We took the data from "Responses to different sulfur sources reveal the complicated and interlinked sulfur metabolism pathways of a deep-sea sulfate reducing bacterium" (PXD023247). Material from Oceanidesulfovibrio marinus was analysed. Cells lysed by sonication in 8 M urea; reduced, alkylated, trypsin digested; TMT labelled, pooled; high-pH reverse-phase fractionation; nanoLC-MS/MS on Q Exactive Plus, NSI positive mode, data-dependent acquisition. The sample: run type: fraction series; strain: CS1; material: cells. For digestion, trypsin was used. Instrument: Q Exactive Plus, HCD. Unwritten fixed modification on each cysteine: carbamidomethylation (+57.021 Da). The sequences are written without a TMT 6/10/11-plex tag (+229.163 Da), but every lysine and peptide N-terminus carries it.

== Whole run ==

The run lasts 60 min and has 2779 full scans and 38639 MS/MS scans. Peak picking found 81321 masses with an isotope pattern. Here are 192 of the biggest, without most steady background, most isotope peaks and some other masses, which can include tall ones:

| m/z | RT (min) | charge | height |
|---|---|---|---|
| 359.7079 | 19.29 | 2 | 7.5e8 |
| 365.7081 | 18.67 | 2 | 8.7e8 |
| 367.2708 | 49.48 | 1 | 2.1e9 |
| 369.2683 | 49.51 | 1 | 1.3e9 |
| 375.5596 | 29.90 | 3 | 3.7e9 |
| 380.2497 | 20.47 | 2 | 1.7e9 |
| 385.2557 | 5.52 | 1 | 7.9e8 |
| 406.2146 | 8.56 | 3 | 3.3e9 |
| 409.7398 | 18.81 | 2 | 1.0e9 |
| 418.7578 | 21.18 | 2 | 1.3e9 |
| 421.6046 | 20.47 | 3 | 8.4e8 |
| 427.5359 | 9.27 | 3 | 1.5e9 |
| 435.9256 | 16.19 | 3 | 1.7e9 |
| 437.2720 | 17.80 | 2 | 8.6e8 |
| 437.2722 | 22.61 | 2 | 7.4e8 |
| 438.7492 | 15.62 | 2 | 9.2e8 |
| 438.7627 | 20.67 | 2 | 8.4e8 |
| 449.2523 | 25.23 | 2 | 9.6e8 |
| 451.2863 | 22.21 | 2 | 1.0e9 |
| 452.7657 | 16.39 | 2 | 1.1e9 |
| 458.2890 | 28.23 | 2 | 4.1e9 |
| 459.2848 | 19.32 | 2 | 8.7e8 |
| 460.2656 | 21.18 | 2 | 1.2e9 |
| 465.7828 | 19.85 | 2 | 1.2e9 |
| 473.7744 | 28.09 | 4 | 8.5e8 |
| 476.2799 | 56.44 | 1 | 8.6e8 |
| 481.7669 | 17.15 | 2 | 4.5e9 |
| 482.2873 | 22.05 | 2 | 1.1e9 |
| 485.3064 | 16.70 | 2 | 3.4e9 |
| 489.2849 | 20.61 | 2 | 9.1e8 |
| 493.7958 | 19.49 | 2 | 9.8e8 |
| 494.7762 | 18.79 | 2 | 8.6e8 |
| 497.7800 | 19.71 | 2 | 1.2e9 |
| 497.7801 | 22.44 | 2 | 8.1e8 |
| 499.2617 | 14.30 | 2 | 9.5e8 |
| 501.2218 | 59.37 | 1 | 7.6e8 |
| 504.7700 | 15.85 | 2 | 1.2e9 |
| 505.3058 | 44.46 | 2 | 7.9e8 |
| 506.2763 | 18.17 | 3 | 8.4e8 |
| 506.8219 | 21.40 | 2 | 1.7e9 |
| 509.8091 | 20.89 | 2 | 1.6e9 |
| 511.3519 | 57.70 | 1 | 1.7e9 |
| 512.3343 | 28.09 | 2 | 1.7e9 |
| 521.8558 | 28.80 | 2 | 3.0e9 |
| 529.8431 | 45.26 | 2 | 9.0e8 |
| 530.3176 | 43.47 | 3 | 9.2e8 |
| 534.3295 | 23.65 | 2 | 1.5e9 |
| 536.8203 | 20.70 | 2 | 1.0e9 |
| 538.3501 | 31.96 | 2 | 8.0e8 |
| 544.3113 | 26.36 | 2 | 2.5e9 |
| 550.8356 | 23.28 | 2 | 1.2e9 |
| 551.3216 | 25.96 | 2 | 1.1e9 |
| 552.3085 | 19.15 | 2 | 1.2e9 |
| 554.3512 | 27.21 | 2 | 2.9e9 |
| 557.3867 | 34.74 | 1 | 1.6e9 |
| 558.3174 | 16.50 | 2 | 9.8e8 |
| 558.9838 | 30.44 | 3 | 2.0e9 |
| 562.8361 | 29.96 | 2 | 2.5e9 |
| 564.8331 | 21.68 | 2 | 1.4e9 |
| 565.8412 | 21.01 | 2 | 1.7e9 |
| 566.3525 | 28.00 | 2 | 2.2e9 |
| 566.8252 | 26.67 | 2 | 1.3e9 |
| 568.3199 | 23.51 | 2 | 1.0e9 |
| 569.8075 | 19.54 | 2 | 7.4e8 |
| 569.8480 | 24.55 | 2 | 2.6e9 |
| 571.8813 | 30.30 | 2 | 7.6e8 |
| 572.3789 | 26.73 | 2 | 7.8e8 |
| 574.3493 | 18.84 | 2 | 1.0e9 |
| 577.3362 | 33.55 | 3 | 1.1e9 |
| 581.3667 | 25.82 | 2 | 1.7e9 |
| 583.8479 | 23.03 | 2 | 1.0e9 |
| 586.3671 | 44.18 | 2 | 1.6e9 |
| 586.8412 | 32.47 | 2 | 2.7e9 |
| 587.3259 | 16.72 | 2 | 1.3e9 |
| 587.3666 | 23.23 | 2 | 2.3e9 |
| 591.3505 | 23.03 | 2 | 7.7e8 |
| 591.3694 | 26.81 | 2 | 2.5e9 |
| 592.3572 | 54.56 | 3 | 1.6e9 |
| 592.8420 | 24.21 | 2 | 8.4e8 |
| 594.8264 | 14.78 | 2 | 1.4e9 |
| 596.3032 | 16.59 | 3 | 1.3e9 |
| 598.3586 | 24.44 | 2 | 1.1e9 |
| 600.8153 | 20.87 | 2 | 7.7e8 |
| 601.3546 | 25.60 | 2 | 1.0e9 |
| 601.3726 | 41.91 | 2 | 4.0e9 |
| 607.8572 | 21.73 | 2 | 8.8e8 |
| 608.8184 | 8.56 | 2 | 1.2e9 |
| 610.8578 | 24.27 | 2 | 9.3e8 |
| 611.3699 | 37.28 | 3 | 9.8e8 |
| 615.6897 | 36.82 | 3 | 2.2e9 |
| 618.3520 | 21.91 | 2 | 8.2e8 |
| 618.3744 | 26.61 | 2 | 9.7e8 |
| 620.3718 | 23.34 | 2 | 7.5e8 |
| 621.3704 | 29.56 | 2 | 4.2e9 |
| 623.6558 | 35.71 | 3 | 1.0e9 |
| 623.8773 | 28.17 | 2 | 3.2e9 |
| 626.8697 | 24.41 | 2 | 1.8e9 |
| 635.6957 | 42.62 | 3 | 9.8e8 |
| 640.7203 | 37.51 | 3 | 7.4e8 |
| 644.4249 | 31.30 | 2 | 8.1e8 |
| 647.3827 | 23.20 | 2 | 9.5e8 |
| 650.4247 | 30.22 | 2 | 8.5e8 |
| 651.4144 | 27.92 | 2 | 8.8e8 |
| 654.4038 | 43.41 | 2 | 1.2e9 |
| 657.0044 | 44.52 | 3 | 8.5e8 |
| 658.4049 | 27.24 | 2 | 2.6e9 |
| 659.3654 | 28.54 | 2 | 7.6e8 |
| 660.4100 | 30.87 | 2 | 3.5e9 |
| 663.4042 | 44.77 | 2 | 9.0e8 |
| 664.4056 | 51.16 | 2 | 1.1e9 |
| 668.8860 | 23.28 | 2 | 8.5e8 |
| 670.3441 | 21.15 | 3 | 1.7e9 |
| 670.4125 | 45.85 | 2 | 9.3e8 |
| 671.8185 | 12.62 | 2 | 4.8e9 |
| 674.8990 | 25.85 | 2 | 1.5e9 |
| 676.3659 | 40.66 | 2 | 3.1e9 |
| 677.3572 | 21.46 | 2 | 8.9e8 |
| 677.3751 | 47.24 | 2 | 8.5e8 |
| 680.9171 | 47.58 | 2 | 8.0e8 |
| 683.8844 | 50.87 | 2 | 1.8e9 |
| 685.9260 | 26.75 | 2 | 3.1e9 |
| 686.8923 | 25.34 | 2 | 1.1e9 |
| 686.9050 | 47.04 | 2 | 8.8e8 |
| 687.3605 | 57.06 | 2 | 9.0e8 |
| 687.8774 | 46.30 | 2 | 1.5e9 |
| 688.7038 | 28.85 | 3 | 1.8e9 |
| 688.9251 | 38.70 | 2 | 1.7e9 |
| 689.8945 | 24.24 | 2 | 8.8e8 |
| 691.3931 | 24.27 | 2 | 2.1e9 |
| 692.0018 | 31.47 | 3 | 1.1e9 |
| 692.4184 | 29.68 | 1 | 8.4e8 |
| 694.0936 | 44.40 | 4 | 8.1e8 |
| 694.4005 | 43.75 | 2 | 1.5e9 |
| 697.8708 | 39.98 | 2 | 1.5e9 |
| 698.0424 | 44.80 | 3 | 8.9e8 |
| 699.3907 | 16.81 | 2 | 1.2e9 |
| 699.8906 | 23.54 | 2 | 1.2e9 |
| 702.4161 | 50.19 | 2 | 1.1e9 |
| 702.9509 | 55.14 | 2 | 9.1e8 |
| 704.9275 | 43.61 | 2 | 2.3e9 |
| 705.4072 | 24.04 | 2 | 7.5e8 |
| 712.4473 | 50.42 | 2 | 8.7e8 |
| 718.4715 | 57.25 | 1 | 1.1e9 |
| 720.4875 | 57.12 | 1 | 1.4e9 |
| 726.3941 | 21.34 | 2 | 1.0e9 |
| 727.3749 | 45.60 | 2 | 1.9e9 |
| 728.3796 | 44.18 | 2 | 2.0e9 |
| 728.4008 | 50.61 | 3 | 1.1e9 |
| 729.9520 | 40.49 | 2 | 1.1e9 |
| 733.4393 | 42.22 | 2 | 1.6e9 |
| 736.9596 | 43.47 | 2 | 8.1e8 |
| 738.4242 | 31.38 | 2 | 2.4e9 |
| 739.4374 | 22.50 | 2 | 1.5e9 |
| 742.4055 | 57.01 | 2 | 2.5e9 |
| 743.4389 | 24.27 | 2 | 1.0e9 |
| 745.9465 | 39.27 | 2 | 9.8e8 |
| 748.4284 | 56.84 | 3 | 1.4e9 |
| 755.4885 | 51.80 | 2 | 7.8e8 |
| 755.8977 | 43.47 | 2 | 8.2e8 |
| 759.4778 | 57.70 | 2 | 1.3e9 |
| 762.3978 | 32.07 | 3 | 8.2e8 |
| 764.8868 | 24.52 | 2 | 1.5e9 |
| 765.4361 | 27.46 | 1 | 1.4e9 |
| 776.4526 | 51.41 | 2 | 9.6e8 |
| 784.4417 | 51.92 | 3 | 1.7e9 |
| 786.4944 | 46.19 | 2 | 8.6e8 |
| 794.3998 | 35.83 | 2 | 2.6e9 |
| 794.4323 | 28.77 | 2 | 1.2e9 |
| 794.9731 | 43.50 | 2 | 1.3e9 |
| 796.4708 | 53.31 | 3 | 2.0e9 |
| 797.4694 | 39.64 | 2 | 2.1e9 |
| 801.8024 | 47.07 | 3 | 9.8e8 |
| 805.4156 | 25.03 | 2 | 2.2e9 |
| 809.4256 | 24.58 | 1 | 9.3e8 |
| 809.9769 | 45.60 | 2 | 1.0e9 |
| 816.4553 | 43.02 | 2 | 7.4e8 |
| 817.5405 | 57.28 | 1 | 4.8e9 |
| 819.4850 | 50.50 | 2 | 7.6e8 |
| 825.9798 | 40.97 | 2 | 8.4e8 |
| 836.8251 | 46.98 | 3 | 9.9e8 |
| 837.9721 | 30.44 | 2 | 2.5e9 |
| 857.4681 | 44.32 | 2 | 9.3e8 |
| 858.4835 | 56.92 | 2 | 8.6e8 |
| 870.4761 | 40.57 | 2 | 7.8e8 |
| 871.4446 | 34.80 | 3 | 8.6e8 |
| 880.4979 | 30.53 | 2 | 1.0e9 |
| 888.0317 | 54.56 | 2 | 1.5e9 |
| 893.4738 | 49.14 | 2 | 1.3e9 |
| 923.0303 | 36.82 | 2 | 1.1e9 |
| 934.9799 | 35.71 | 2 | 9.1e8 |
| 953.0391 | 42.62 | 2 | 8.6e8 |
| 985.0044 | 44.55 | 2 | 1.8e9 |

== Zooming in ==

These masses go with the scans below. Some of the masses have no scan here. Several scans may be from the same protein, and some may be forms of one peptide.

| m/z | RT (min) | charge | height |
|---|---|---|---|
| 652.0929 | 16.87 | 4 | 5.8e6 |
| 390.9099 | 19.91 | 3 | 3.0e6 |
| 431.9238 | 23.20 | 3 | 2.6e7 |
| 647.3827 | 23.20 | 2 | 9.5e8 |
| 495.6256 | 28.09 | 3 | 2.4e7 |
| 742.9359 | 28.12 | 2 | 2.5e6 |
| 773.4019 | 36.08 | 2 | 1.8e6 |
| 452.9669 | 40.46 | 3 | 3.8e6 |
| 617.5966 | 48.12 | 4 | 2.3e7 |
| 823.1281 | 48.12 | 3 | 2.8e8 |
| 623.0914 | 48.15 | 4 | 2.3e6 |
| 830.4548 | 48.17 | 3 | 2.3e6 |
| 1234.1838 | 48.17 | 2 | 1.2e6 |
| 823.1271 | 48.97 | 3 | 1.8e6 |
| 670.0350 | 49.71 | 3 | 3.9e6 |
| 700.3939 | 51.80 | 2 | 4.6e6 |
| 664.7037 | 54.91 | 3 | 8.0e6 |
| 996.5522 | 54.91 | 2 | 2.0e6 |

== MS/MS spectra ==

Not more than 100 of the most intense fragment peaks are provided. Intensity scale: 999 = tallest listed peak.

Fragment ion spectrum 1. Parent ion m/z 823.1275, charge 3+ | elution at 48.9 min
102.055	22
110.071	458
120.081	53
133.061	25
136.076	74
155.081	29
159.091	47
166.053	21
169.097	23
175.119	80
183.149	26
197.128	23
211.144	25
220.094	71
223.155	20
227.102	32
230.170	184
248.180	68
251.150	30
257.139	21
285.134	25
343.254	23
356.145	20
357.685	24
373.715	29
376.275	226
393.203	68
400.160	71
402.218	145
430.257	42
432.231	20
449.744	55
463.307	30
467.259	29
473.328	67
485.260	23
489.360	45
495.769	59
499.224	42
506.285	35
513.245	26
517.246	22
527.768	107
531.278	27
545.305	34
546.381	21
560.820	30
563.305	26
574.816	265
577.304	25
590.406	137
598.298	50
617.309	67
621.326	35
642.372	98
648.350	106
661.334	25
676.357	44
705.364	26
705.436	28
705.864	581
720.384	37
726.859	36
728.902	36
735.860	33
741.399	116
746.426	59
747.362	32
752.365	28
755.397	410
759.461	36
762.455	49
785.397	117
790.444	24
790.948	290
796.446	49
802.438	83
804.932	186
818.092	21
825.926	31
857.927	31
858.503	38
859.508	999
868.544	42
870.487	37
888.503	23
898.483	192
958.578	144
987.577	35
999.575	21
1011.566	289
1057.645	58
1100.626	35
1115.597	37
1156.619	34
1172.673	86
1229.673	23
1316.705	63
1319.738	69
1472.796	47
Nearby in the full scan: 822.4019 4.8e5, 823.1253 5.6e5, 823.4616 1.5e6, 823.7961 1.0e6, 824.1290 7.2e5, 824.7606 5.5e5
Match: GDNTPAIIHFDVVPGDTLK
ID confidence: 0.99
Alternative assignments: none
From: Fumarate hydratase (DQK91_19500, A0A6M4XCU9)
Fragment assignments:
- 110.071: H immonium
- 120.081: F immonium
- 155.081: int(PG)
- 169.097: int(PA)
- 197.128: int(VP)
- 223.155: int(IH-CO)
- 230.170: tag ion
- 251.150: int(IH)
- 257.139: int(HF-CO)
- 285.134: int(HF)
- 376.275: y1+
- 400.160: int(HFD)
- 402.218: b2+
- 430.257: y6++
- 489.360: y2+
- 513.245: int(IHFD)
- 574.816: b9++
- 590.406: y3+
- 617.309: b4+
- 648.350: b10++
- 705.436: y4+
- 705.864: b11++
- 720.384: y11-NH3++
- 728.902: y11++
- 755.397: b12++
- 762.455: y5+
- 785.397: b6+
- 804.932: b13++
- 859.508: y6+
- 870.487: a7+
- 898.483: b7+
- 958.578: y7+
- 1011.566: b8+
- 1057.645: y8+
- 1172.673: y9+
- 1319.738: y10+
Likely interfering peptide: M[+15.9949]NQQLHGVSETMLIPLWAR/3 at m/z 823.77, with y1+ 175.119, y5+ 642.372, b4+ 747.362, y7+ 868.544, y8+ 999.575, y9+ 1100.626, y10+ 1229.673, y11+ 1316.705, y13+ 1472.796

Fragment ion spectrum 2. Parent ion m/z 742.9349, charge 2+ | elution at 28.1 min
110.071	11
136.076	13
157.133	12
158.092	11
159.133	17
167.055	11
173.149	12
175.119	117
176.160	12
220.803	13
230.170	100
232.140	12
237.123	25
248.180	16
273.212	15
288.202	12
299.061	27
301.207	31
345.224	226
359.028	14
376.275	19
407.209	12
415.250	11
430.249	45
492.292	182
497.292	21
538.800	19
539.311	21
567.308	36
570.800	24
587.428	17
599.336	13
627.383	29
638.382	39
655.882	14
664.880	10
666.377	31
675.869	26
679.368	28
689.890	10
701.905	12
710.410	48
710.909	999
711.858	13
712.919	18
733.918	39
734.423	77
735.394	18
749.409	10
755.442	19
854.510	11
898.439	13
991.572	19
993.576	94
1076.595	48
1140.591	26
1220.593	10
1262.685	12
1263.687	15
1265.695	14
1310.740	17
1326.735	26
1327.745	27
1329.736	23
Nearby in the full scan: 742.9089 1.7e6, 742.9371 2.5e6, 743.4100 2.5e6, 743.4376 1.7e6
Match: KGYADGFLR
ID confidence: 0.90
Alternative assignments: none
From: Fumarate hydratase (DQK91_19500, A0A6M4XCU9)
Fragment assignments:
- 136.076: Y immonium
- 158.092: y1-NH3+
- 175.119: y1+
- 230.170: tag ion
- 288.202: y2+
- 492.292: y4+
- 497.292: b5++
- 587.428: b1+
- 599.336: b7++
- 655.882: b8++
- 734.423: prec-NH3++
- 898.439: y8+
- 993.576: b5+
- 1310.740: b8+

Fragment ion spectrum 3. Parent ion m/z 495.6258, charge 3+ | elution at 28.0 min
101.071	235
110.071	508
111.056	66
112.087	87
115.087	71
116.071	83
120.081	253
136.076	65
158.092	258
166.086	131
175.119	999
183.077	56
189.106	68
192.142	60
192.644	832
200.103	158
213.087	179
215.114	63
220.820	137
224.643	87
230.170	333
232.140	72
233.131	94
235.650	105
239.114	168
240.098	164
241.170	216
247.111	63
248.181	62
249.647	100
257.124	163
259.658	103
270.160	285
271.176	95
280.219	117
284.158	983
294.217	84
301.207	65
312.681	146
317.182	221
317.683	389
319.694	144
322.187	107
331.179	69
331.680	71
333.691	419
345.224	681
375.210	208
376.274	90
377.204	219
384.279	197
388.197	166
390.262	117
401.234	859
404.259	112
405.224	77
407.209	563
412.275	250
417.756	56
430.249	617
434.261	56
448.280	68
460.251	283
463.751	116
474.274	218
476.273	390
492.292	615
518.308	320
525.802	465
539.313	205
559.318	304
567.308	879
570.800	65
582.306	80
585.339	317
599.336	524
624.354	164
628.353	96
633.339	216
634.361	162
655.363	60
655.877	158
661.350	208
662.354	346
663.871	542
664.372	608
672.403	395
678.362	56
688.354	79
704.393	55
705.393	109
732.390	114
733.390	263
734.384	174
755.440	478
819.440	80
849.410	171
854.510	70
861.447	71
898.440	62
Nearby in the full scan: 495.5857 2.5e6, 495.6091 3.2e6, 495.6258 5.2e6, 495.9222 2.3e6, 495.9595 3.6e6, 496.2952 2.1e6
Same neutral mass as scan 2, at another charge and at about the same time. Recurring here: that scan's b7++, b8++, y1+, y4+ and y8+.
Match: KGYADGFLR
ID confidence: 0.98
Alternative assignments: none
From: Fumarate hydratase (DQK91_19500, A0A6M4XCU9)
Fragment assignments:
- 112.087: R-NH3 immonium
- 120.081: F immonium
- 136.076: Y immonium
- 158.092: y1-NH3+
- 175.119: y1+
- 230.170: tag ion
- 271.176: y2-NH3+
- 294.217: b1++
- 404.259: b3++
- 492.292: y4+
- 525.802: b6++
- 599.336: b7++
- 655.877: b8++
- 678.362: y6+
- 898.440: y8+

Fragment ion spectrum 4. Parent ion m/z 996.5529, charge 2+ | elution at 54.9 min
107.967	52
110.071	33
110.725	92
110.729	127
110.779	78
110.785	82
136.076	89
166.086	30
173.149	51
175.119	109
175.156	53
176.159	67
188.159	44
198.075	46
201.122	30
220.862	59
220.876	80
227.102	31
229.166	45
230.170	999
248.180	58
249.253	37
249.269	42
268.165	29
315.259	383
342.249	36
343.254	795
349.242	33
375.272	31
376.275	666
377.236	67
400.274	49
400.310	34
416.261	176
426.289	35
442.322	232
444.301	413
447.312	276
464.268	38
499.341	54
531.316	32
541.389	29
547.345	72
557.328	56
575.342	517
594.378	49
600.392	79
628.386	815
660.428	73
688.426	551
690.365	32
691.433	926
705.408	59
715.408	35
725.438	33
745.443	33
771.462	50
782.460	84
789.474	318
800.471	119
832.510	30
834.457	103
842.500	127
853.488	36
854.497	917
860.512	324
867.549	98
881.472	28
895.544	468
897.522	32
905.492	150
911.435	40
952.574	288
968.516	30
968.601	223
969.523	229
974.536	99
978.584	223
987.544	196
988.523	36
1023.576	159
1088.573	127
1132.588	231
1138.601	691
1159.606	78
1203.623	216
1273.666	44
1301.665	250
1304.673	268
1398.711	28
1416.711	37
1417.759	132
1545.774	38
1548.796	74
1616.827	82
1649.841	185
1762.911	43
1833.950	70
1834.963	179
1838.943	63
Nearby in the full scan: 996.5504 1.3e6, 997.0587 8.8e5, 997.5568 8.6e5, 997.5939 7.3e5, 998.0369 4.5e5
Match: ITMLTAYDYPFAK
ID confidence: 0.99
Alternative assignments: none
From: 3-methyl-2-oxobutanoate hydroxymethyltransferase (panB, A0A6P1Z9Z6)
Fragment assignments:
- 136.076: Y immonium
- 230.170: tag ion
- 315.259: a1+
- 343.254: b1+
- 376.275: y1+
- 426.289: b2-H2O+
- 444.301: b2+
- 447.312: y2+
- 547.345: a3+
- 557.328: b3-H2O+
- 575.342: b3+
- 594.378: y3+
- 660.428: a4+
- 688.426: b4+
- 691.433: y4+
- 771.462: b5-H2O+
- 789.474: b5+
- 832.510: a6+
- 842.500: b6-H2O+
- 854.497: y5+
- 860.512: b6+
- 969.523: y6+
- 987.544: prec-H2O++
- 1023.576: b7+
- 1132.588: y7+
- 1138.601: b8+
- 1203.623: y8+
- 1273.666: a9+
- 1301.665: b9+
- 1304.673: y9+
- 1398.711: b10+
- 1417.759: y10+
- 1545.774: b11+
- 1548.796: y11+
- 1616.827: b12+
- 1649.841: y12+
Likely interfering peptide: FSLQEAPFELADLQR/2 at m/z 997.03, with y1+ 175.119, y3+ 416.261, b2+ 464.268, b4+ 705.408, y6+ 715.408, b5+ 834.457, b6+ 905.492, y9+ 1088.573, y10+ 1159.606, y12+ 1416.711

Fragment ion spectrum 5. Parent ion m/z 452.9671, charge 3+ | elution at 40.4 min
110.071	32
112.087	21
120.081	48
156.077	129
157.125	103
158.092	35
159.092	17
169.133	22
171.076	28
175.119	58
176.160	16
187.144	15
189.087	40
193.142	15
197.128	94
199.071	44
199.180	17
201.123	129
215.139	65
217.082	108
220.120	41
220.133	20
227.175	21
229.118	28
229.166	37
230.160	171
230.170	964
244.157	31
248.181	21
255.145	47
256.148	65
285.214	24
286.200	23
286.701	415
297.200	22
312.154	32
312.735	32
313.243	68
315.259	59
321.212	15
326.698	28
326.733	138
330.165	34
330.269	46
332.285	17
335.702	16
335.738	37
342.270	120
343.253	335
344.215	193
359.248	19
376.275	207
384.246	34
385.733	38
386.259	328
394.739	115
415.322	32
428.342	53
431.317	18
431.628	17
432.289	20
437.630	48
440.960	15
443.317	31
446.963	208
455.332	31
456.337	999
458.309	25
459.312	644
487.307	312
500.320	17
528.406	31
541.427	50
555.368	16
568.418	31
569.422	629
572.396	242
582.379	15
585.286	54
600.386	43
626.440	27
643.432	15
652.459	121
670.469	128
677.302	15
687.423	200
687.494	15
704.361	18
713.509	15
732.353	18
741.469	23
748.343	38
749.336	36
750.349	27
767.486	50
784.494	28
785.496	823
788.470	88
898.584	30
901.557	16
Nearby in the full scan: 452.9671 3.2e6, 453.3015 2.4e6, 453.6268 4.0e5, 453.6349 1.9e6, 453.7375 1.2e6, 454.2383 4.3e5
Match: LIITDVKP
ID confidence: 0.95
Alternative assignments: none
From: HD domain-containing protein (DQK91_01920, A0A6P1ZL83)
Fragment assignments:
- 187.144: int(IT-CO)
- 189.087: int(TD-CO)
- 197.128: int(IT-H2O)
- 199.071: int(TD-H2O)
- 199.180: int(II-CO)
- 215.139: int(IT)
- 217.082: int(TD)
- 227.175: int(II)
- 230.170: tag ion
- 286.701: y3++
- 312.154: int(ITD-H2O)
- 315.259: a1+
- 330.165: int(ITD)
- 335.702: y4-NH3++
- 343.253: b1+
- 344.215: y4++
- 385.733: y5-H2O++
- 394.739: y5++
- 428.342: a2+
- 446.963: prec-H2O+++
- 456.337: b2+
- 541.427: a3+
- 555.368: y3-NH3+
- 569.422: b3+
- 572.396: y3+
- 652.459: b4-H2O+
- 670.469: b4+
- 687.423: y4+
- 767.486: b5-H2O+
- 785.496: b5+
- 788.470: y5+
- 901.557: y6+

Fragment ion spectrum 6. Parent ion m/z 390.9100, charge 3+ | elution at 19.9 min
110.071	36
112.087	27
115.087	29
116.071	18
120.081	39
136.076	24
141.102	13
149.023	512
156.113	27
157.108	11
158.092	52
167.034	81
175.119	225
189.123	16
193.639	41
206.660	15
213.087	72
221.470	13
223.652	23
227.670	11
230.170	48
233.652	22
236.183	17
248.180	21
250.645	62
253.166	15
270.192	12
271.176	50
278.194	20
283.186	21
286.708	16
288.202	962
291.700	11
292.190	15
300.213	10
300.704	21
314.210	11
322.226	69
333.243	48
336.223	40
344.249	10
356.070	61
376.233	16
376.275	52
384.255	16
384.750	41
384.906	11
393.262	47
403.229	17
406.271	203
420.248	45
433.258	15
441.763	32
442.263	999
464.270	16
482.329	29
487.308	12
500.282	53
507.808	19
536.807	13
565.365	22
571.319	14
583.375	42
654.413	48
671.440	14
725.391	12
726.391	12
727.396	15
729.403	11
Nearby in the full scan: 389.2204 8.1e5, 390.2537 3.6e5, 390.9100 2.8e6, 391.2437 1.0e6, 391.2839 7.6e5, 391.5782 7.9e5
Match: RITAPDIR
ID confidence: 0.99
Alternative assignments: none
From: 3-methyl-2-oxobutanoate hydroxymethyltransferase (panB, A0A6P1Z9Z6)
Fragment assignments:
- 112.087: R-NH3 immonium
- 157.108: y1-H2O+
- 158.092: y1-NH3+
- 175.119: y1+
- 193.639: b1++
- 213.087: int(PD)
- 230.170: tag ion
- 250.645: y4++
- 270.192: y2-H2O+
- 271.176: y2-NH3+
- 288.202: y2+
- 291.700: b3-H2O++
- 292.190: b3-NH3++
- 300.704: b3++
- 336.223: b4++
- 376.233: b5-NH3++
- 384.750: b5++
- 384.906: prec-H2O+++
- 403.229: y3+
- 433.258: b6-H2O++
- 442.263: b6++
- 482.329: b2-NH3+
- 500.282: y4+
- 571.319: y5+
- 583.375: b3-NH3+
- 654.413: b4-NH3+
- 671.440: b4+

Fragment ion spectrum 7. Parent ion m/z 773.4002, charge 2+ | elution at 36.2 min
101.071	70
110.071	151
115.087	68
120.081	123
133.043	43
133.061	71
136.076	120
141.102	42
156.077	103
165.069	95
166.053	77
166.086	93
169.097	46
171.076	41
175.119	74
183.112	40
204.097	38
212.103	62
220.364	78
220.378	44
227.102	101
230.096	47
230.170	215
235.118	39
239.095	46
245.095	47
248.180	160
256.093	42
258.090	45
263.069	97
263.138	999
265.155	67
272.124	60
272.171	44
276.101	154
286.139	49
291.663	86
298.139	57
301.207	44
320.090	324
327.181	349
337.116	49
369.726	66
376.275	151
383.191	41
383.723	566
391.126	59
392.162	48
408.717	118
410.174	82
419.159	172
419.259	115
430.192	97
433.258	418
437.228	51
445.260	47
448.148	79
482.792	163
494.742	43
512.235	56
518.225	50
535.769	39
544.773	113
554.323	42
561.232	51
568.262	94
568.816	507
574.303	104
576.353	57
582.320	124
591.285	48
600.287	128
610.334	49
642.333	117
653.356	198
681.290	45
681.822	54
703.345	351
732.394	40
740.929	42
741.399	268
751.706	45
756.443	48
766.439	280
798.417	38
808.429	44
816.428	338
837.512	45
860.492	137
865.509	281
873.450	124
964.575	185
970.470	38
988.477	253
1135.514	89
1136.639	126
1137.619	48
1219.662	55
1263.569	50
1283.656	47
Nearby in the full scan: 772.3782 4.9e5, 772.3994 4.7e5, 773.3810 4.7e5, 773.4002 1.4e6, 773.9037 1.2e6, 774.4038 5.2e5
Match: GASHALVVGDM[+15.9949]PF
ID confidence: 0.99
Alternative assignments: none
From: 3-methyl-2-oxobutanoate hydroxymethyltransferase (panB, A0A6P1Z9Z6)
Fragment assignments:
- 110.071: H immonium
- 120.081: F immonium
- 166.086: y1+
- 230.170: tag ion
- 263.138: y2+
- 272.124: int(VGD)
- 320.090: int(GDM[+15.9949])
- 383.723: b6++
- 392.162: y3-H2O+
- 410.174: y3+
- 419.159: int(VGDM[+15.9949])
- 433.258: b7++
- 445.260: b3+
- 482.792: b8++
- 518.225: y5-CH4SO+
- 554.323: a4+
- 568.816: b10++
- 582.320: b4+
- 642.333: b11++
- 653.356: b5+
- 681.290: y6+
- 741.399: prec-CH4SO++
- 766.439: b6+
- 837.512: a7+
- 865.509: b7+
- 964.575: b8+
- 1219.662: b11-CH4SO+
- 1283.656: b11+

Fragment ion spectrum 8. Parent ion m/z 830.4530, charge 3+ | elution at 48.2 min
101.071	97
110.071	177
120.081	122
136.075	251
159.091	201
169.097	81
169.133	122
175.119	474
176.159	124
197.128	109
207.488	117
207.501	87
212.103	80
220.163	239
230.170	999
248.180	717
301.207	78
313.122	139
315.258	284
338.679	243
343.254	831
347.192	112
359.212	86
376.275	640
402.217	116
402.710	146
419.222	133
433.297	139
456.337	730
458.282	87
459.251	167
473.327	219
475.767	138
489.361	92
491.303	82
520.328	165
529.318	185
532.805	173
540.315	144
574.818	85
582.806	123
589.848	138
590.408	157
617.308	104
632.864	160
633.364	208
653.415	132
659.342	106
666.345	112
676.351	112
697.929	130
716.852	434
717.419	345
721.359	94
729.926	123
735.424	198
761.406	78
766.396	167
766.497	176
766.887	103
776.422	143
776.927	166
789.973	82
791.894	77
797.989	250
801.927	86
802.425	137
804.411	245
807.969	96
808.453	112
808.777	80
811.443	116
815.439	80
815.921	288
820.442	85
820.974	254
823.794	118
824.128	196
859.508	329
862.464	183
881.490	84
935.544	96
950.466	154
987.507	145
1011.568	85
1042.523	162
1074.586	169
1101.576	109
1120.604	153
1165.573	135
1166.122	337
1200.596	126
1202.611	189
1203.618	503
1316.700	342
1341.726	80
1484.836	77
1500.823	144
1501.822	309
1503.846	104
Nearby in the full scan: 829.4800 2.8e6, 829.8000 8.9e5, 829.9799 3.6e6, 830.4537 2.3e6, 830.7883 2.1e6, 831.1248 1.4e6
Relative to scan 1, the neutral mass is about 21.98 Da heavier. Recurring here: that scan's b2+, b4+, b8+, b9++, y1+, y2+, y3+ and y6+. Shifted by that mass, divided by the ion's charge: scan 1's b11++ to 716.852, b12++ to 766.396, b13++ to 815.921, y10+ to 1341.726.
Match: GDNTPAIIHFDVVPGDTLK, carrying a sodium ion in place of a proton (+21.982 Da) at an undetermined site
ID confidence: 0.90
Alternative assignments: none
From: Fumarate hydratase (DQK91_19500, A0A6M4XCU9)
Fragment assignments:
- 110.071: H immonium
- 120.081: F immonium
- 230.170: tag ion
- 376.275: y1+
- 402.217: b2+
- 489.361: y2+
- 520.328: y8-H2O++
- 529.318: y8++
- 574.818: b9++
- 590.408: y3+
- 617.308: b4+
- 716.852: b11++
- 766.396: b12++
- 815.921: b13++
- 859.508: y6+
- 950.466: b16++
- 1011.568: b8+
- 1341.726: y10+

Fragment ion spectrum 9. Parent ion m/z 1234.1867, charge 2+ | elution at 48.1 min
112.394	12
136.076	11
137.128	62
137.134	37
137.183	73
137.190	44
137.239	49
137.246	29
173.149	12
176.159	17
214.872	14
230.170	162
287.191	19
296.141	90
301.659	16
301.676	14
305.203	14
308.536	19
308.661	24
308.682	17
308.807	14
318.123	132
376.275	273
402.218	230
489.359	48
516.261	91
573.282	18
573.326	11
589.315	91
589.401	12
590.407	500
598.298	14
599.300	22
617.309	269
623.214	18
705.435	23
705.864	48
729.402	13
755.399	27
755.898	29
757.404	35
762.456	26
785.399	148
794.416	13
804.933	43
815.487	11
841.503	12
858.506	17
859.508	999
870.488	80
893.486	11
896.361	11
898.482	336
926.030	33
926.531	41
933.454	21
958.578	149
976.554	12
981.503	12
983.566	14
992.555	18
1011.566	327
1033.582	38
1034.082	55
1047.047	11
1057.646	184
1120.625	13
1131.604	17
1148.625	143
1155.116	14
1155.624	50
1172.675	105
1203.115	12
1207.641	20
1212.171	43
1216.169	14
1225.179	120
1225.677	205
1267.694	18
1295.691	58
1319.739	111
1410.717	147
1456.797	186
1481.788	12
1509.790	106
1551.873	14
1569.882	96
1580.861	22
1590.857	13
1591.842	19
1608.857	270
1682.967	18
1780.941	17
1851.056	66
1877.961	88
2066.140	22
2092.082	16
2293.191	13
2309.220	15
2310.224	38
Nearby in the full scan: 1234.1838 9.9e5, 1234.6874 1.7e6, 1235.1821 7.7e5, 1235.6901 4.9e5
Same neutral mass as scan 1, at another charge. The peaks in common include scan 1's y3+, y4+, y5+, y6+, y7+, y8+, y9+ and y10+.
Match: GDNTPAIIHFDVVPGDTLK
ID confidence: 0.99
Alternative assignments: none
From: Fumarate hydratase (DQK91_19500, A0A6M4XCU9)
Fragment assignments:
- 230.170: tag ion
- 287.191: b1+
- 376.275: y1+
- 402.218: b2+
- 489.359: y2+
- 516.261: b3+
- 589.315: a4+
- 590.407: y3+
- 599.300: b4-H2O+
- 617.309: b4+
- 705.435: y4+
- 705.864: b11++
- 755.399: b12++
- 755.898: b12++ isotope
- 757.404: a6+
- 762.456: y5+
- 785.399: b6+
- 804.933: b13++
- 841.503: y6-H2O+
- 859.508: y6+
- 870.488: a7+
- 898.482: b7+
- 926.030: y15++
- 926.531: y15++ isotope
- 958.578: y7+
- 976.554: y16++
- 983.566: a8+
- 1011.566: b8+
- 1033.582: y17++
- 1034.082: y17++ isotope
- 1057.646: y8+
- 1120.625: a9+
- 1131.604: b9-NH3+
- 1148.625: b9+
- 1172.675: y9+
- 1225.179: prec-H2O++
- 1225.677: prec-NH3++
- 1267.694: a10+
- 1295.691: b10+
- 1319.739: y10+
- 1410.717: b11+
- 1456.797: y11+
- 1481.788: a12+
- 1509.790: b12+
- 1551.873: y12-H2O+
- 1569.882: y12+
- 1580.861: a13+
- 1590.857: b13-H2O+
- 1591.842: b13-NH3+
- 1608.857: b13+
- 1682.967: y13+
- 1851.056: y15+
- 1877.961: b16+
- 2066.140: y17+
- 2092.082: b18+

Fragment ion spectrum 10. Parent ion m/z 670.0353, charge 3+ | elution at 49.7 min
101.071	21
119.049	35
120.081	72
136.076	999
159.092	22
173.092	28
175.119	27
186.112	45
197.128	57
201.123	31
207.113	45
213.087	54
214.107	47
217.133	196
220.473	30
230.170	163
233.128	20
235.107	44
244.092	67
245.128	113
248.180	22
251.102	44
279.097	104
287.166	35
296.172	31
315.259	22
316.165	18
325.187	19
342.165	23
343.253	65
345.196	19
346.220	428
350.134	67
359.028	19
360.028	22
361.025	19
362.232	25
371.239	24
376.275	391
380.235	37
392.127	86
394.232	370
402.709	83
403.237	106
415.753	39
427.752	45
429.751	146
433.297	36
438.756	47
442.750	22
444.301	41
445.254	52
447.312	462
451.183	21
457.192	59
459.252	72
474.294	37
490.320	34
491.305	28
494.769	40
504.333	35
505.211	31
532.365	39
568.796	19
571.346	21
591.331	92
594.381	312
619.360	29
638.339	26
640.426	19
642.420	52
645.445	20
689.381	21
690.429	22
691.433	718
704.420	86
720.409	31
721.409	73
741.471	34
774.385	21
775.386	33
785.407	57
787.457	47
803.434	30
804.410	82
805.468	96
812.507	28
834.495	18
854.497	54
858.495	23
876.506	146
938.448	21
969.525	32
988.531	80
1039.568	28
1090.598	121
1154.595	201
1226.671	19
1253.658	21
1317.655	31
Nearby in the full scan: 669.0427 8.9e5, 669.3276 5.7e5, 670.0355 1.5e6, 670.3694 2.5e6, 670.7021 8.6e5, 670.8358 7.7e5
Against scan 4, this peptide measures about 15.99 Da heavier. Recurring here: scan 4's b1+, b2+, y1+, y2+, y3+, y4+, y5+ and y6+. Moved by the same mass: that scan's b3+ to 591.331, b4+ to 704.420, b5+ to 805.468, b6+ to 876.506, b7+ to 1039.568.
Match: ITM[+15.9949]LTAYDYPFAK
ID confidence: 0.99
Alternative assignments: none
From: 3-methyl-2-oxobutanoate hydroxymethyltransferase (panB, A0A6P1Z9Z6)
Fragment assignments:
- 120.081: F immonium
- 136.076: Y immonium
- 173.092: int(TA)
- 207.113: int(AY-CO)
- 217.133: int(PF-CO)
- 230.170: tag ion
- 235.107: int(AY)
- 245.128: int(PF)
- 251.102: int(YD-CO)
- 279.097: int(YD)
- 315.259: a1+
- 316.165: int(PFA)
- 343.253: b1+
- 346.220: y4++
- 350.134: int(AYD)
- 376.275: y1+
- 427.752: y5++
- 444.301: b2+
- 447.312: y2+
- 451.183: int(TAYD)
- 591.331: b3+
- 594.381: y3+
- 640.426: b4-CH4SO+
- 691.433: y4+
- 704.420: b4+
- 741.471: b5-CH4SO+
- 774.385: y11-NH3++
- 787.457: b5-H2O+
- 805.468: b5+
- 812.507: b6-CH4SO+
- 854.497: y5+
- 858.495: b6-H2O+
- 876.506: b6+
- 969.525: y6+
- 1039.568: b7+
- 1090.598: b8-CH4SO+
- 1154.595: b8+
- 1253.658: b9-CH4SO+
- 1317.655: b9+

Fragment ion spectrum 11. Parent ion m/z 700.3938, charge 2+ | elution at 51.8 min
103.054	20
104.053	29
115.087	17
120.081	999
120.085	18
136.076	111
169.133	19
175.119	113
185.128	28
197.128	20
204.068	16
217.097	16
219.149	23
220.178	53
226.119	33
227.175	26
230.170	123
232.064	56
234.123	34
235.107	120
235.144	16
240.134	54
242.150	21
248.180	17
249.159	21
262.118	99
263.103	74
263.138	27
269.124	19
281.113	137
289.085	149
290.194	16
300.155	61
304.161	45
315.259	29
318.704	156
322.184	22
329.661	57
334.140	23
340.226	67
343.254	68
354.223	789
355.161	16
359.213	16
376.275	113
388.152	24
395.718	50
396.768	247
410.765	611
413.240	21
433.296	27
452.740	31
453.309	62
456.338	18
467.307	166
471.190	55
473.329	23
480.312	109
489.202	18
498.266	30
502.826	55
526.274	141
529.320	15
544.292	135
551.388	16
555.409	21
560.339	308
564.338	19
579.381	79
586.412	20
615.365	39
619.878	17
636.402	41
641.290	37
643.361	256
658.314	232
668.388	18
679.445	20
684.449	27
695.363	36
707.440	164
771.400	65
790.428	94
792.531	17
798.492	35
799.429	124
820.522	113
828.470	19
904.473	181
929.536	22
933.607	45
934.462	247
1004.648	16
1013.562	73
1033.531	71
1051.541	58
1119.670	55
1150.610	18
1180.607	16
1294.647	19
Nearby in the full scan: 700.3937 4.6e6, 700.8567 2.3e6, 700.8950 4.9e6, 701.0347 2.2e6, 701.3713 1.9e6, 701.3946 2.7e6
Match: IHVGALLADFD
ID confidence: 0.99
Alternative assignments: none
From: HD domain-containing protein (DQK91_01920, A0A6P1ZL83)
Fragment assignments:
- 120.081: F immonium
- 185.128: int(AL)
- 227.175: int(LL)
- 230.170: tag ion
- 242.150: int(GAL)
- 263.103: y2-H2O+
- 281.113: y2+
- 300.155: int(LAD)
- 315.259: a1+
- 334.140: int(ADF)
- 343.254: b1+
- 354.223: b5++
- 410.765: b6++
- 413.240: int(LLAD)
- 467.307: b7++
- 480.312: b2+
- 502.826: b8++
- 551.388: a3+
- 560.339: b9++
- 579.381: b3+
- 636.402: b4+
- 679.445: a5+
- 707.440: b5+
- 792.531: a6+
- 820.522: b6+
- 933.607: b7+
- 1004.648: b8+
- 1119.670: b9+

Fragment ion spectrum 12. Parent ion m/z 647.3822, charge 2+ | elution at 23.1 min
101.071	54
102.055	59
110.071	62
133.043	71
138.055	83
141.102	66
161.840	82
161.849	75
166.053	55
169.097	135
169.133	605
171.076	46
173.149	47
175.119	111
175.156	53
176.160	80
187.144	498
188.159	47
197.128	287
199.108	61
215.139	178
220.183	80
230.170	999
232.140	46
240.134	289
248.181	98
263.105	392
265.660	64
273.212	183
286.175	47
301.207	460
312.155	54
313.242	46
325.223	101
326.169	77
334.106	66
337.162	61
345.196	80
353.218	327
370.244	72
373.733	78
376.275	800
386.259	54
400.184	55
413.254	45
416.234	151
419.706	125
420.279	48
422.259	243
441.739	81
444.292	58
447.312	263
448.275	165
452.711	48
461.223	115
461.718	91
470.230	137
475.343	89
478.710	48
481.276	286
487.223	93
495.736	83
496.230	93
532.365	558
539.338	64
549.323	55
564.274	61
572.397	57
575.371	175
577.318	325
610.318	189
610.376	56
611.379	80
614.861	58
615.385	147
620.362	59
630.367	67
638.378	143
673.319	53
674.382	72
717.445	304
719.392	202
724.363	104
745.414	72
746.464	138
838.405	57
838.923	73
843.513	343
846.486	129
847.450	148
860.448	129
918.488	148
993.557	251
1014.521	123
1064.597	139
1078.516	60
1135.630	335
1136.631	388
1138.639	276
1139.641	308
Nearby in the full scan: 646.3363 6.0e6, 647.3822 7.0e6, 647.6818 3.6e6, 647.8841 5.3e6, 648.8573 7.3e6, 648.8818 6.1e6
Match: AFEAAQAK
ID confidence: 0.99
Alternative assignments: none
From: Fumarate hydratase (DQK91_19500, A0A6M4XCU9)
Fragment assignments:
- 101.071: Q immonium
- 102.055: E immonium
- 230.170: tag ion
- 273.212: a1+
- 301.207: b1+
- 376.275: y1+
- 400.184: int(EAAQ)
- 420.279: a2+
- 447.312: y2+
- 448.275: b2+
- 549.323: a3+
- 575.371: y3+
- 577.318: b3+
- 638.378: prec-H2O++
- 717.445: y5+
- 719.392: b5+
- 846.486: y6+
- 847.450: b6+
- 918.488: b7+
- 993.557: y7+

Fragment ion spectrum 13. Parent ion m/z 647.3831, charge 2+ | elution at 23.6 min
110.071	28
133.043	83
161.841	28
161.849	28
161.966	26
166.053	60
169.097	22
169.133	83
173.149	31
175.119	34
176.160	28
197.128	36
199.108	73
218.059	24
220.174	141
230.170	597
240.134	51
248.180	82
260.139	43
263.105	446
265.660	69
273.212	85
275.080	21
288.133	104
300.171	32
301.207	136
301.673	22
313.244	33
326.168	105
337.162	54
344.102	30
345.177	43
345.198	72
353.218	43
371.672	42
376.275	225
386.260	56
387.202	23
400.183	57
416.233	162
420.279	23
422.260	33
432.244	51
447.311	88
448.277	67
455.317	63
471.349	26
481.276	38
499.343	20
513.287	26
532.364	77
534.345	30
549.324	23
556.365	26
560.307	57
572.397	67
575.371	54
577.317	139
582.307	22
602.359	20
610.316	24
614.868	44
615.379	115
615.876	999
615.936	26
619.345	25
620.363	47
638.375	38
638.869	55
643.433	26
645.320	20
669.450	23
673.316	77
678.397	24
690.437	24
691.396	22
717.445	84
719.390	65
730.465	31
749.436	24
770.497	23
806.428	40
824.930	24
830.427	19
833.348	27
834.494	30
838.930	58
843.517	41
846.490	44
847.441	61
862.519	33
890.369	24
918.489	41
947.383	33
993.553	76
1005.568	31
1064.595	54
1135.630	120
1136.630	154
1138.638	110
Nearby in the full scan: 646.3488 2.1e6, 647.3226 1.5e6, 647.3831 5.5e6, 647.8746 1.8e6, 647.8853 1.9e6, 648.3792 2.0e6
The same precursor as scan 12. The peaks in common include that scan's b6+, b7+, y1+, y2+, y3+, y5+, y6+ and y7+.
Match: AFEAAQAK
ID confidence: 0.99
Alternative assignments: none
From: Fumarate hydratase (DQK91_19500, A0A6M4XCU9)
Fragment assignments:
- 230.170: tag ion
- 273.212: a1+
- 301.207: b1+
- 376.275: y1+
- 420.279: a2+
- 447.311: y2+
- 448.277: b2+
- 549.324: a3+
- 575.371: y3+
- 577.317: b3+
- 638.375: prec-H2O++
- 638.869: prec-NH3++
- 691.396: a5+
- 717.445: y5+
- 719.390: b5+
- 830.427: b6-NH3+
- 846.490: y6+
- 847.441: b6+
- 918.489: b7+
- 993.553: y7+

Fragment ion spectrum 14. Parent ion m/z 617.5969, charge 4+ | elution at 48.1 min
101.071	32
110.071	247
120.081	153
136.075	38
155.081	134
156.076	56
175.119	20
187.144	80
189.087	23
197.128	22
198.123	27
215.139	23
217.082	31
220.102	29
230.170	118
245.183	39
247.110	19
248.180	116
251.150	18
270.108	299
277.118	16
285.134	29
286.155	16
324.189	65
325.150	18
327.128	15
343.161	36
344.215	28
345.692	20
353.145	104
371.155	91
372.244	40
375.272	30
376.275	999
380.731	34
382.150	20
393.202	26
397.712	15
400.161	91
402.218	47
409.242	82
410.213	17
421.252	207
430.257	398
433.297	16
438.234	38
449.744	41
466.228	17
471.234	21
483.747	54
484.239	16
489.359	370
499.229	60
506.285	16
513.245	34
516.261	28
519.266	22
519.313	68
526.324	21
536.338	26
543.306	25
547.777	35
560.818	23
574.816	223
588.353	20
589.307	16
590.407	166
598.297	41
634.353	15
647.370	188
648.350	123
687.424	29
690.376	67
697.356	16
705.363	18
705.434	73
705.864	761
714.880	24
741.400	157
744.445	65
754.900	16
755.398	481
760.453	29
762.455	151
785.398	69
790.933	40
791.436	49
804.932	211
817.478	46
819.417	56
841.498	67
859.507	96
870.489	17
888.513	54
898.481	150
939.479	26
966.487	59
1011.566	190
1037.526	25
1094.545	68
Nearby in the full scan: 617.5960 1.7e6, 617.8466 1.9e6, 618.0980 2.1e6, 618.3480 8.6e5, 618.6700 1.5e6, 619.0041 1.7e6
Same neutral mass as scan 9, at another charge and at about the same time. The peaks in common include scan 9's b12++, b13++, y1+, y2+, y3+, y4+, y5+ and y6+.
Match: GDNTPAIIHFDVVPGDTLK
ID confidence: 0.99
Alternative assignments: none
From: Fumarate hydratase (DQK91_19500, A0A6M4XCU9)
Fragment assignments:
- 110.071: H immonium
- 120.081: F immonium
- 155.081: int(PG)
- 187.144: int(TL-CO)
- 189.087: int(DT-CO)
- 197.128: int(VP)
- 215.139: int(TL)
- 217.082: int(DT)
- 230.170: tag ion
- 245.183: y2++
- 251.150: int(IH)
- 270.108: int(PGD)
- 285.134: int(HF)
- 344.215: y4-H2O++
- 371.155: int(PGDT)
- 376.275: y1+
- 400.161: int(HFD)
- 402.218: b2+
- 421.252: y6-H2O++
- 430.257: y6++
- 484.239: int(PGDTL)
- 489.359: y2+
- 499.229: b3-NH3+
- 513.245: int(IHFD)
- 516.261: b3+
- 574.816: b9++
- 590.407: y3+
- 648.350: b10++
- 687.424: y4-H2O+
- 697.356: b11-NH3++
- 705.434: y4+
- 705.864: b11++
- 744.445: y5-H2O+
- 755.398: b12++
- 762.455: y5+
- 785.398: b6+
- 804.932: b13++
- 841.498: y6-H2O+
- 859.507: y6+
- 870.489: a7+
- 898.481: b7+
- 939.479: b16++
- 1011.566: b8+

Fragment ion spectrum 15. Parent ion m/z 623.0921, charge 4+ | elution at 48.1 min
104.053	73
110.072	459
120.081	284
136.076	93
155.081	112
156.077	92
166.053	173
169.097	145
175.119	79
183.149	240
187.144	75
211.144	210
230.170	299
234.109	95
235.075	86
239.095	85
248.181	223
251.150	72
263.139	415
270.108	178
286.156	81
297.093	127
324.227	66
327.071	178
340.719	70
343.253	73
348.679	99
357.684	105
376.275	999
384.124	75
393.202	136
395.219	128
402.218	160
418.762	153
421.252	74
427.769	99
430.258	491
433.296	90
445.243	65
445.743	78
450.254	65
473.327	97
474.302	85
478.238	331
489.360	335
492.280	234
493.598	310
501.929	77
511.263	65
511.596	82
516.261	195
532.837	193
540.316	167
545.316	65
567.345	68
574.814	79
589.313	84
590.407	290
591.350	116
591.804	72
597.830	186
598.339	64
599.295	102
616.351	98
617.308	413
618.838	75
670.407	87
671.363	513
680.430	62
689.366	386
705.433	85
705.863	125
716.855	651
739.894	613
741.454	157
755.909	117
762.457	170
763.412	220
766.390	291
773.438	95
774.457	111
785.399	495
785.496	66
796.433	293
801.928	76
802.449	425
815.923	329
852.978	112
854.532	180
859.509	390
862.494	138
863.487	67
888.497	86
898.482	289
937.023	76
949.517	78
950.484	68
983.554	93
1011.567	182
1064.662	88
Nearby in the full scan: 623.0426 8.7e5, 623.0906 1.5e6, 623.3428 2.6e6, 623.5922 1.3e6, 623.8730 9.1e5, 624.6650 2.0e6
Same neutral mass as scan 8, at another charge and at about the same time. Shared peaks include that scan's b9++, b11++, b12++, b13++, y1+, y2+, y3+ and y6+.
Match: GDNTPAIIHFDVVPGDTLK plus a sodium ion in place of a proton (+21.982 Da), site not determined
ID confidence: 0.90
Alternative assignments: none
From: Fumarate hydratase (DQK91_19500, A0A6M4XCU9)
Fragment assignments:
- 110.072: H immonium
- 120.081: F immonium
- 155.081: int(PG)
- 169.097: int(PA)
- 230.170: tag ion
- 251.150: int(IH)
- 270.108: int(PGD)
- 376.275: y1+
- 402.218: b2+
- 421.252: y6-H2O++
- 430.258: y6++
- 489.360: y2+
- 493.598: y11+++
- 516.261: b3+
- 574.814: b9++
- 589.313: y9-NH3++
- 590.407: y3+
- 597.830: y9++
- 599.295: b4-H2O+
- 617.308: b4+
- 618.838: prec-NH3++++
- 671.363: y10++
- 705.433: y4+
- 716.855: b11++
- 739.894: y11++
- 762.457: y5+
- 766.390: b12++
- 785.399: b6+
- 796.433: y12++
- 815.923: b13++
- 852.978: y13++
- 859.509: y6+
- 888.497: y14++
- 898.482: b7+
- 937.023: y15++
- 1011.567: b8+

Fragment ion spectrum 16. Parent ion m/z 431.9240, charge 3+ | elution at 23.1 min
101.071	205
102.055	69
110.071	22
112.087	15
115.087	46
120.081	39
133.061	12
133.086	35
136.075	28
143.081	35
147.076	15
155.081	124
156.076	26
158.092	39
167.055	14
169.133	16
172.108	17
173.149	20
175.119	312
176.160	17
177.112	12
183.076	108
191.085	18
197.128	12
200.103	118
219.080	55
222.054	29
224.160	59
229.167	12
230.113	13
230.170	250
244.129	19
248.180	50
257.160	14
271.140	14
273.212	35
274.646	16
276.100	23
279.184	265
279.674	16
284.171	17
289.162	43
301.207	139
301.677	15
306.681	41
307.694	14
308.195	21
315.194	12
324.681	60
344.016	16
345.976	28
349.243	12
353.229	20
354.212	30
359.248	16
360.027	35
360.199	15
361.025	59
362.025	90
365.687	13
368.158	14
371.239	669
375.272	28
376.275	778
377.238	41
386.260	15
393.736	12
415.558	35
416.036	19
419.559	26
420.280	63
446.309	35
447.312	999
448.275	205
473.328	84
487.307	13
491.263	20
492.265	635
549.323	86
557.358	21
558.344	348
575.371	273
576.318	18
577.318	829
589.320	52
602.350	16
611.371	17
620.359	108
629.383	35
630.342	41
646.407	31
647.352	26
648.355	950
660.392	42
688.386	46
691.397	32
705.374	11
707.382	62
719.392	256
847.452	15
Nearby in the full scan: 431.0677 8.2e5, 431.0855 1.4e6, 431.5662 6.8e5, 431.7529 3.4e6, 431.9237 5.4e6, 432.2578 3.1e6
Same neutral mass as scan 12, in a different charge state and at about the same time. The peaks in common include scan 12's b1+, b2+, b3+, b5+, b6+, y1+, y2+ and y3+.
Match: AFEAAQAK
ID confidence: 0.99
Alternative assignments: none
From: Fumarate hydratase (DQK91_19500, A0A6M4XCU9)
Fragment assignments:
- 101.071: Q immonium
- 102.055: E immonium
- 115.087: int(AA-CO)
- 120.081: F immonium
- 143.081: int(AA)
- 172.108: int(AQ-CO)
- 200.103: int(AQ)
- 224.160: y2++
- 230.170: tag ion
- 271.140: int(AAQ)
- 273.212: a1+
- 279.674: y3-NH3++
- 301.207: b1+
- 315.194: y4-NH3++
- 359.248: y1-NH3+
- 376.275: y1+
- 420.280: a2+
- 447.312: y2+
- 448.275: b2+
- 549.323: a3+
- 557.358: y3-H2O+
- 558.344: y3-NH3+
- 575.371: y3+
- 577.318: b3+
- 620.359: a4+
- 629.383: y4-NH3+
- 630.342: b4-H2O+
- 646.407: y4+
- 648.355: b4+
- 691.397: a5+
- 719.392: b5+
- 847.452: b6+

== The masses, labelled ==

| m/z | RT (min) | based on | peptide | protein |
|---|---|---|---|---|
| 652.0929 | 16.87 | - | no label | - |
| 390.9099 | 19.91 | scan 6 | RITAPDIR | panB |
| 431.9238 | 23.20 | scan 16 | AFEAAQAK | Fumarate hydratase (A0A6M4XCU9) |
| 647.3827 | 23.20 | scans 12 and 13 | AFEAAQAK | Fumarate hydratase (A0A6M4XCU9) |
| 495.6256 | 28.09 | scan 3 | KGYADGFLR | Fumarate hydratase (A0A6M4XCU9) |
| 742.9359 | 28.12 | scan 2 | KGYADGFLR | Fumarate hydratase (A0A6M4XCU9) |
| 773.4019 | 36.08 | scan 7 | GASHALVVGDM[+15.9949]PF | panB |
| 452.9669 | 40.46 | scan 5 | LIITDVKP | HD domain-containing protein (A0A6P1ZL83) |
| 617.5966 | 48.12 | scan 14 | GDNTPAIIHFDVVPGDTLK | Fumarate hydratase (A0A6M4XCU9) |
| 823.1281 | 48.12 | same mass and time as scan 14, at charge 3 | GDNTPAIIHFDVVPGDTLK | Fumarate hydratase (A0A6M4XCU9) |
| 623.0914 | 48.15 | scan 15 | GDNTPAIIHFDVVPGDTLK + a sodium ion in place of a proton (+21.982 Da) (site open) | Fumarate hydratase (A0A6M4XCU9) |
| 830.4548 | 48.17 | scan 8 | GDNTPAIIHFDVVPGDTLK with a sodium ion in place of a proton (+21.982 Da); the site is not settled | Fumarate hydratase (A0A6M4XCU9) |
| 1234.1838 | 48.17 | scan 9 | GDNTPAIIHFDVVPGDTLK | Fumarate hydratase (A0A6M4XCU9) |
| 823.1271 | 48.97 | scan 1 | GDNTPAIIHFDVVPGDTLK | Fumarate hydratase (A0A6M4XCU9) |
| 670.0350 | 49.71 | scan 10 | ITM[+15.9949]LTAYDYPFAK | panB |
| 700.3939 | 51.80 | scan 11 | IHVGALLADFD | HD domain-containing protein (A0A6P1ZL83) |
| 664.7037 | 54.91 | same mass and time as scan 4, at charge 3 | ITMLTAYDYPFAK | panB |
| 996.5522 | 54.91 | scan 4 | ITMLTAYDYPFAK | panB |

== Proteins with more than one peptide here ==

- Scans 1, 2, 3, 8, 9, 12, 13, 14, 15 and 16: 3 peptides of Fumarate hydratase (DQK91_19500, A0A6M4XCU9). These scans cover residues 31-38, 98-106 and 119-137 of its 278 residues.
- Scans 4, 6, 7 and 10: 3 peptides of 3-methyl-2-oxobutanoate hydroxymethyltransferase (panB, A0A6P1Z9Z6). These scans cover residues 4-11, 19-31 and 75-87 of its 276 residues.
- Scans 5 and 11: 2 peptides of HD domain-containing protein (DQK91_01920, A0A6P1ZL83). These scans cover residues 78-85 and 408-418 of its 418 residues.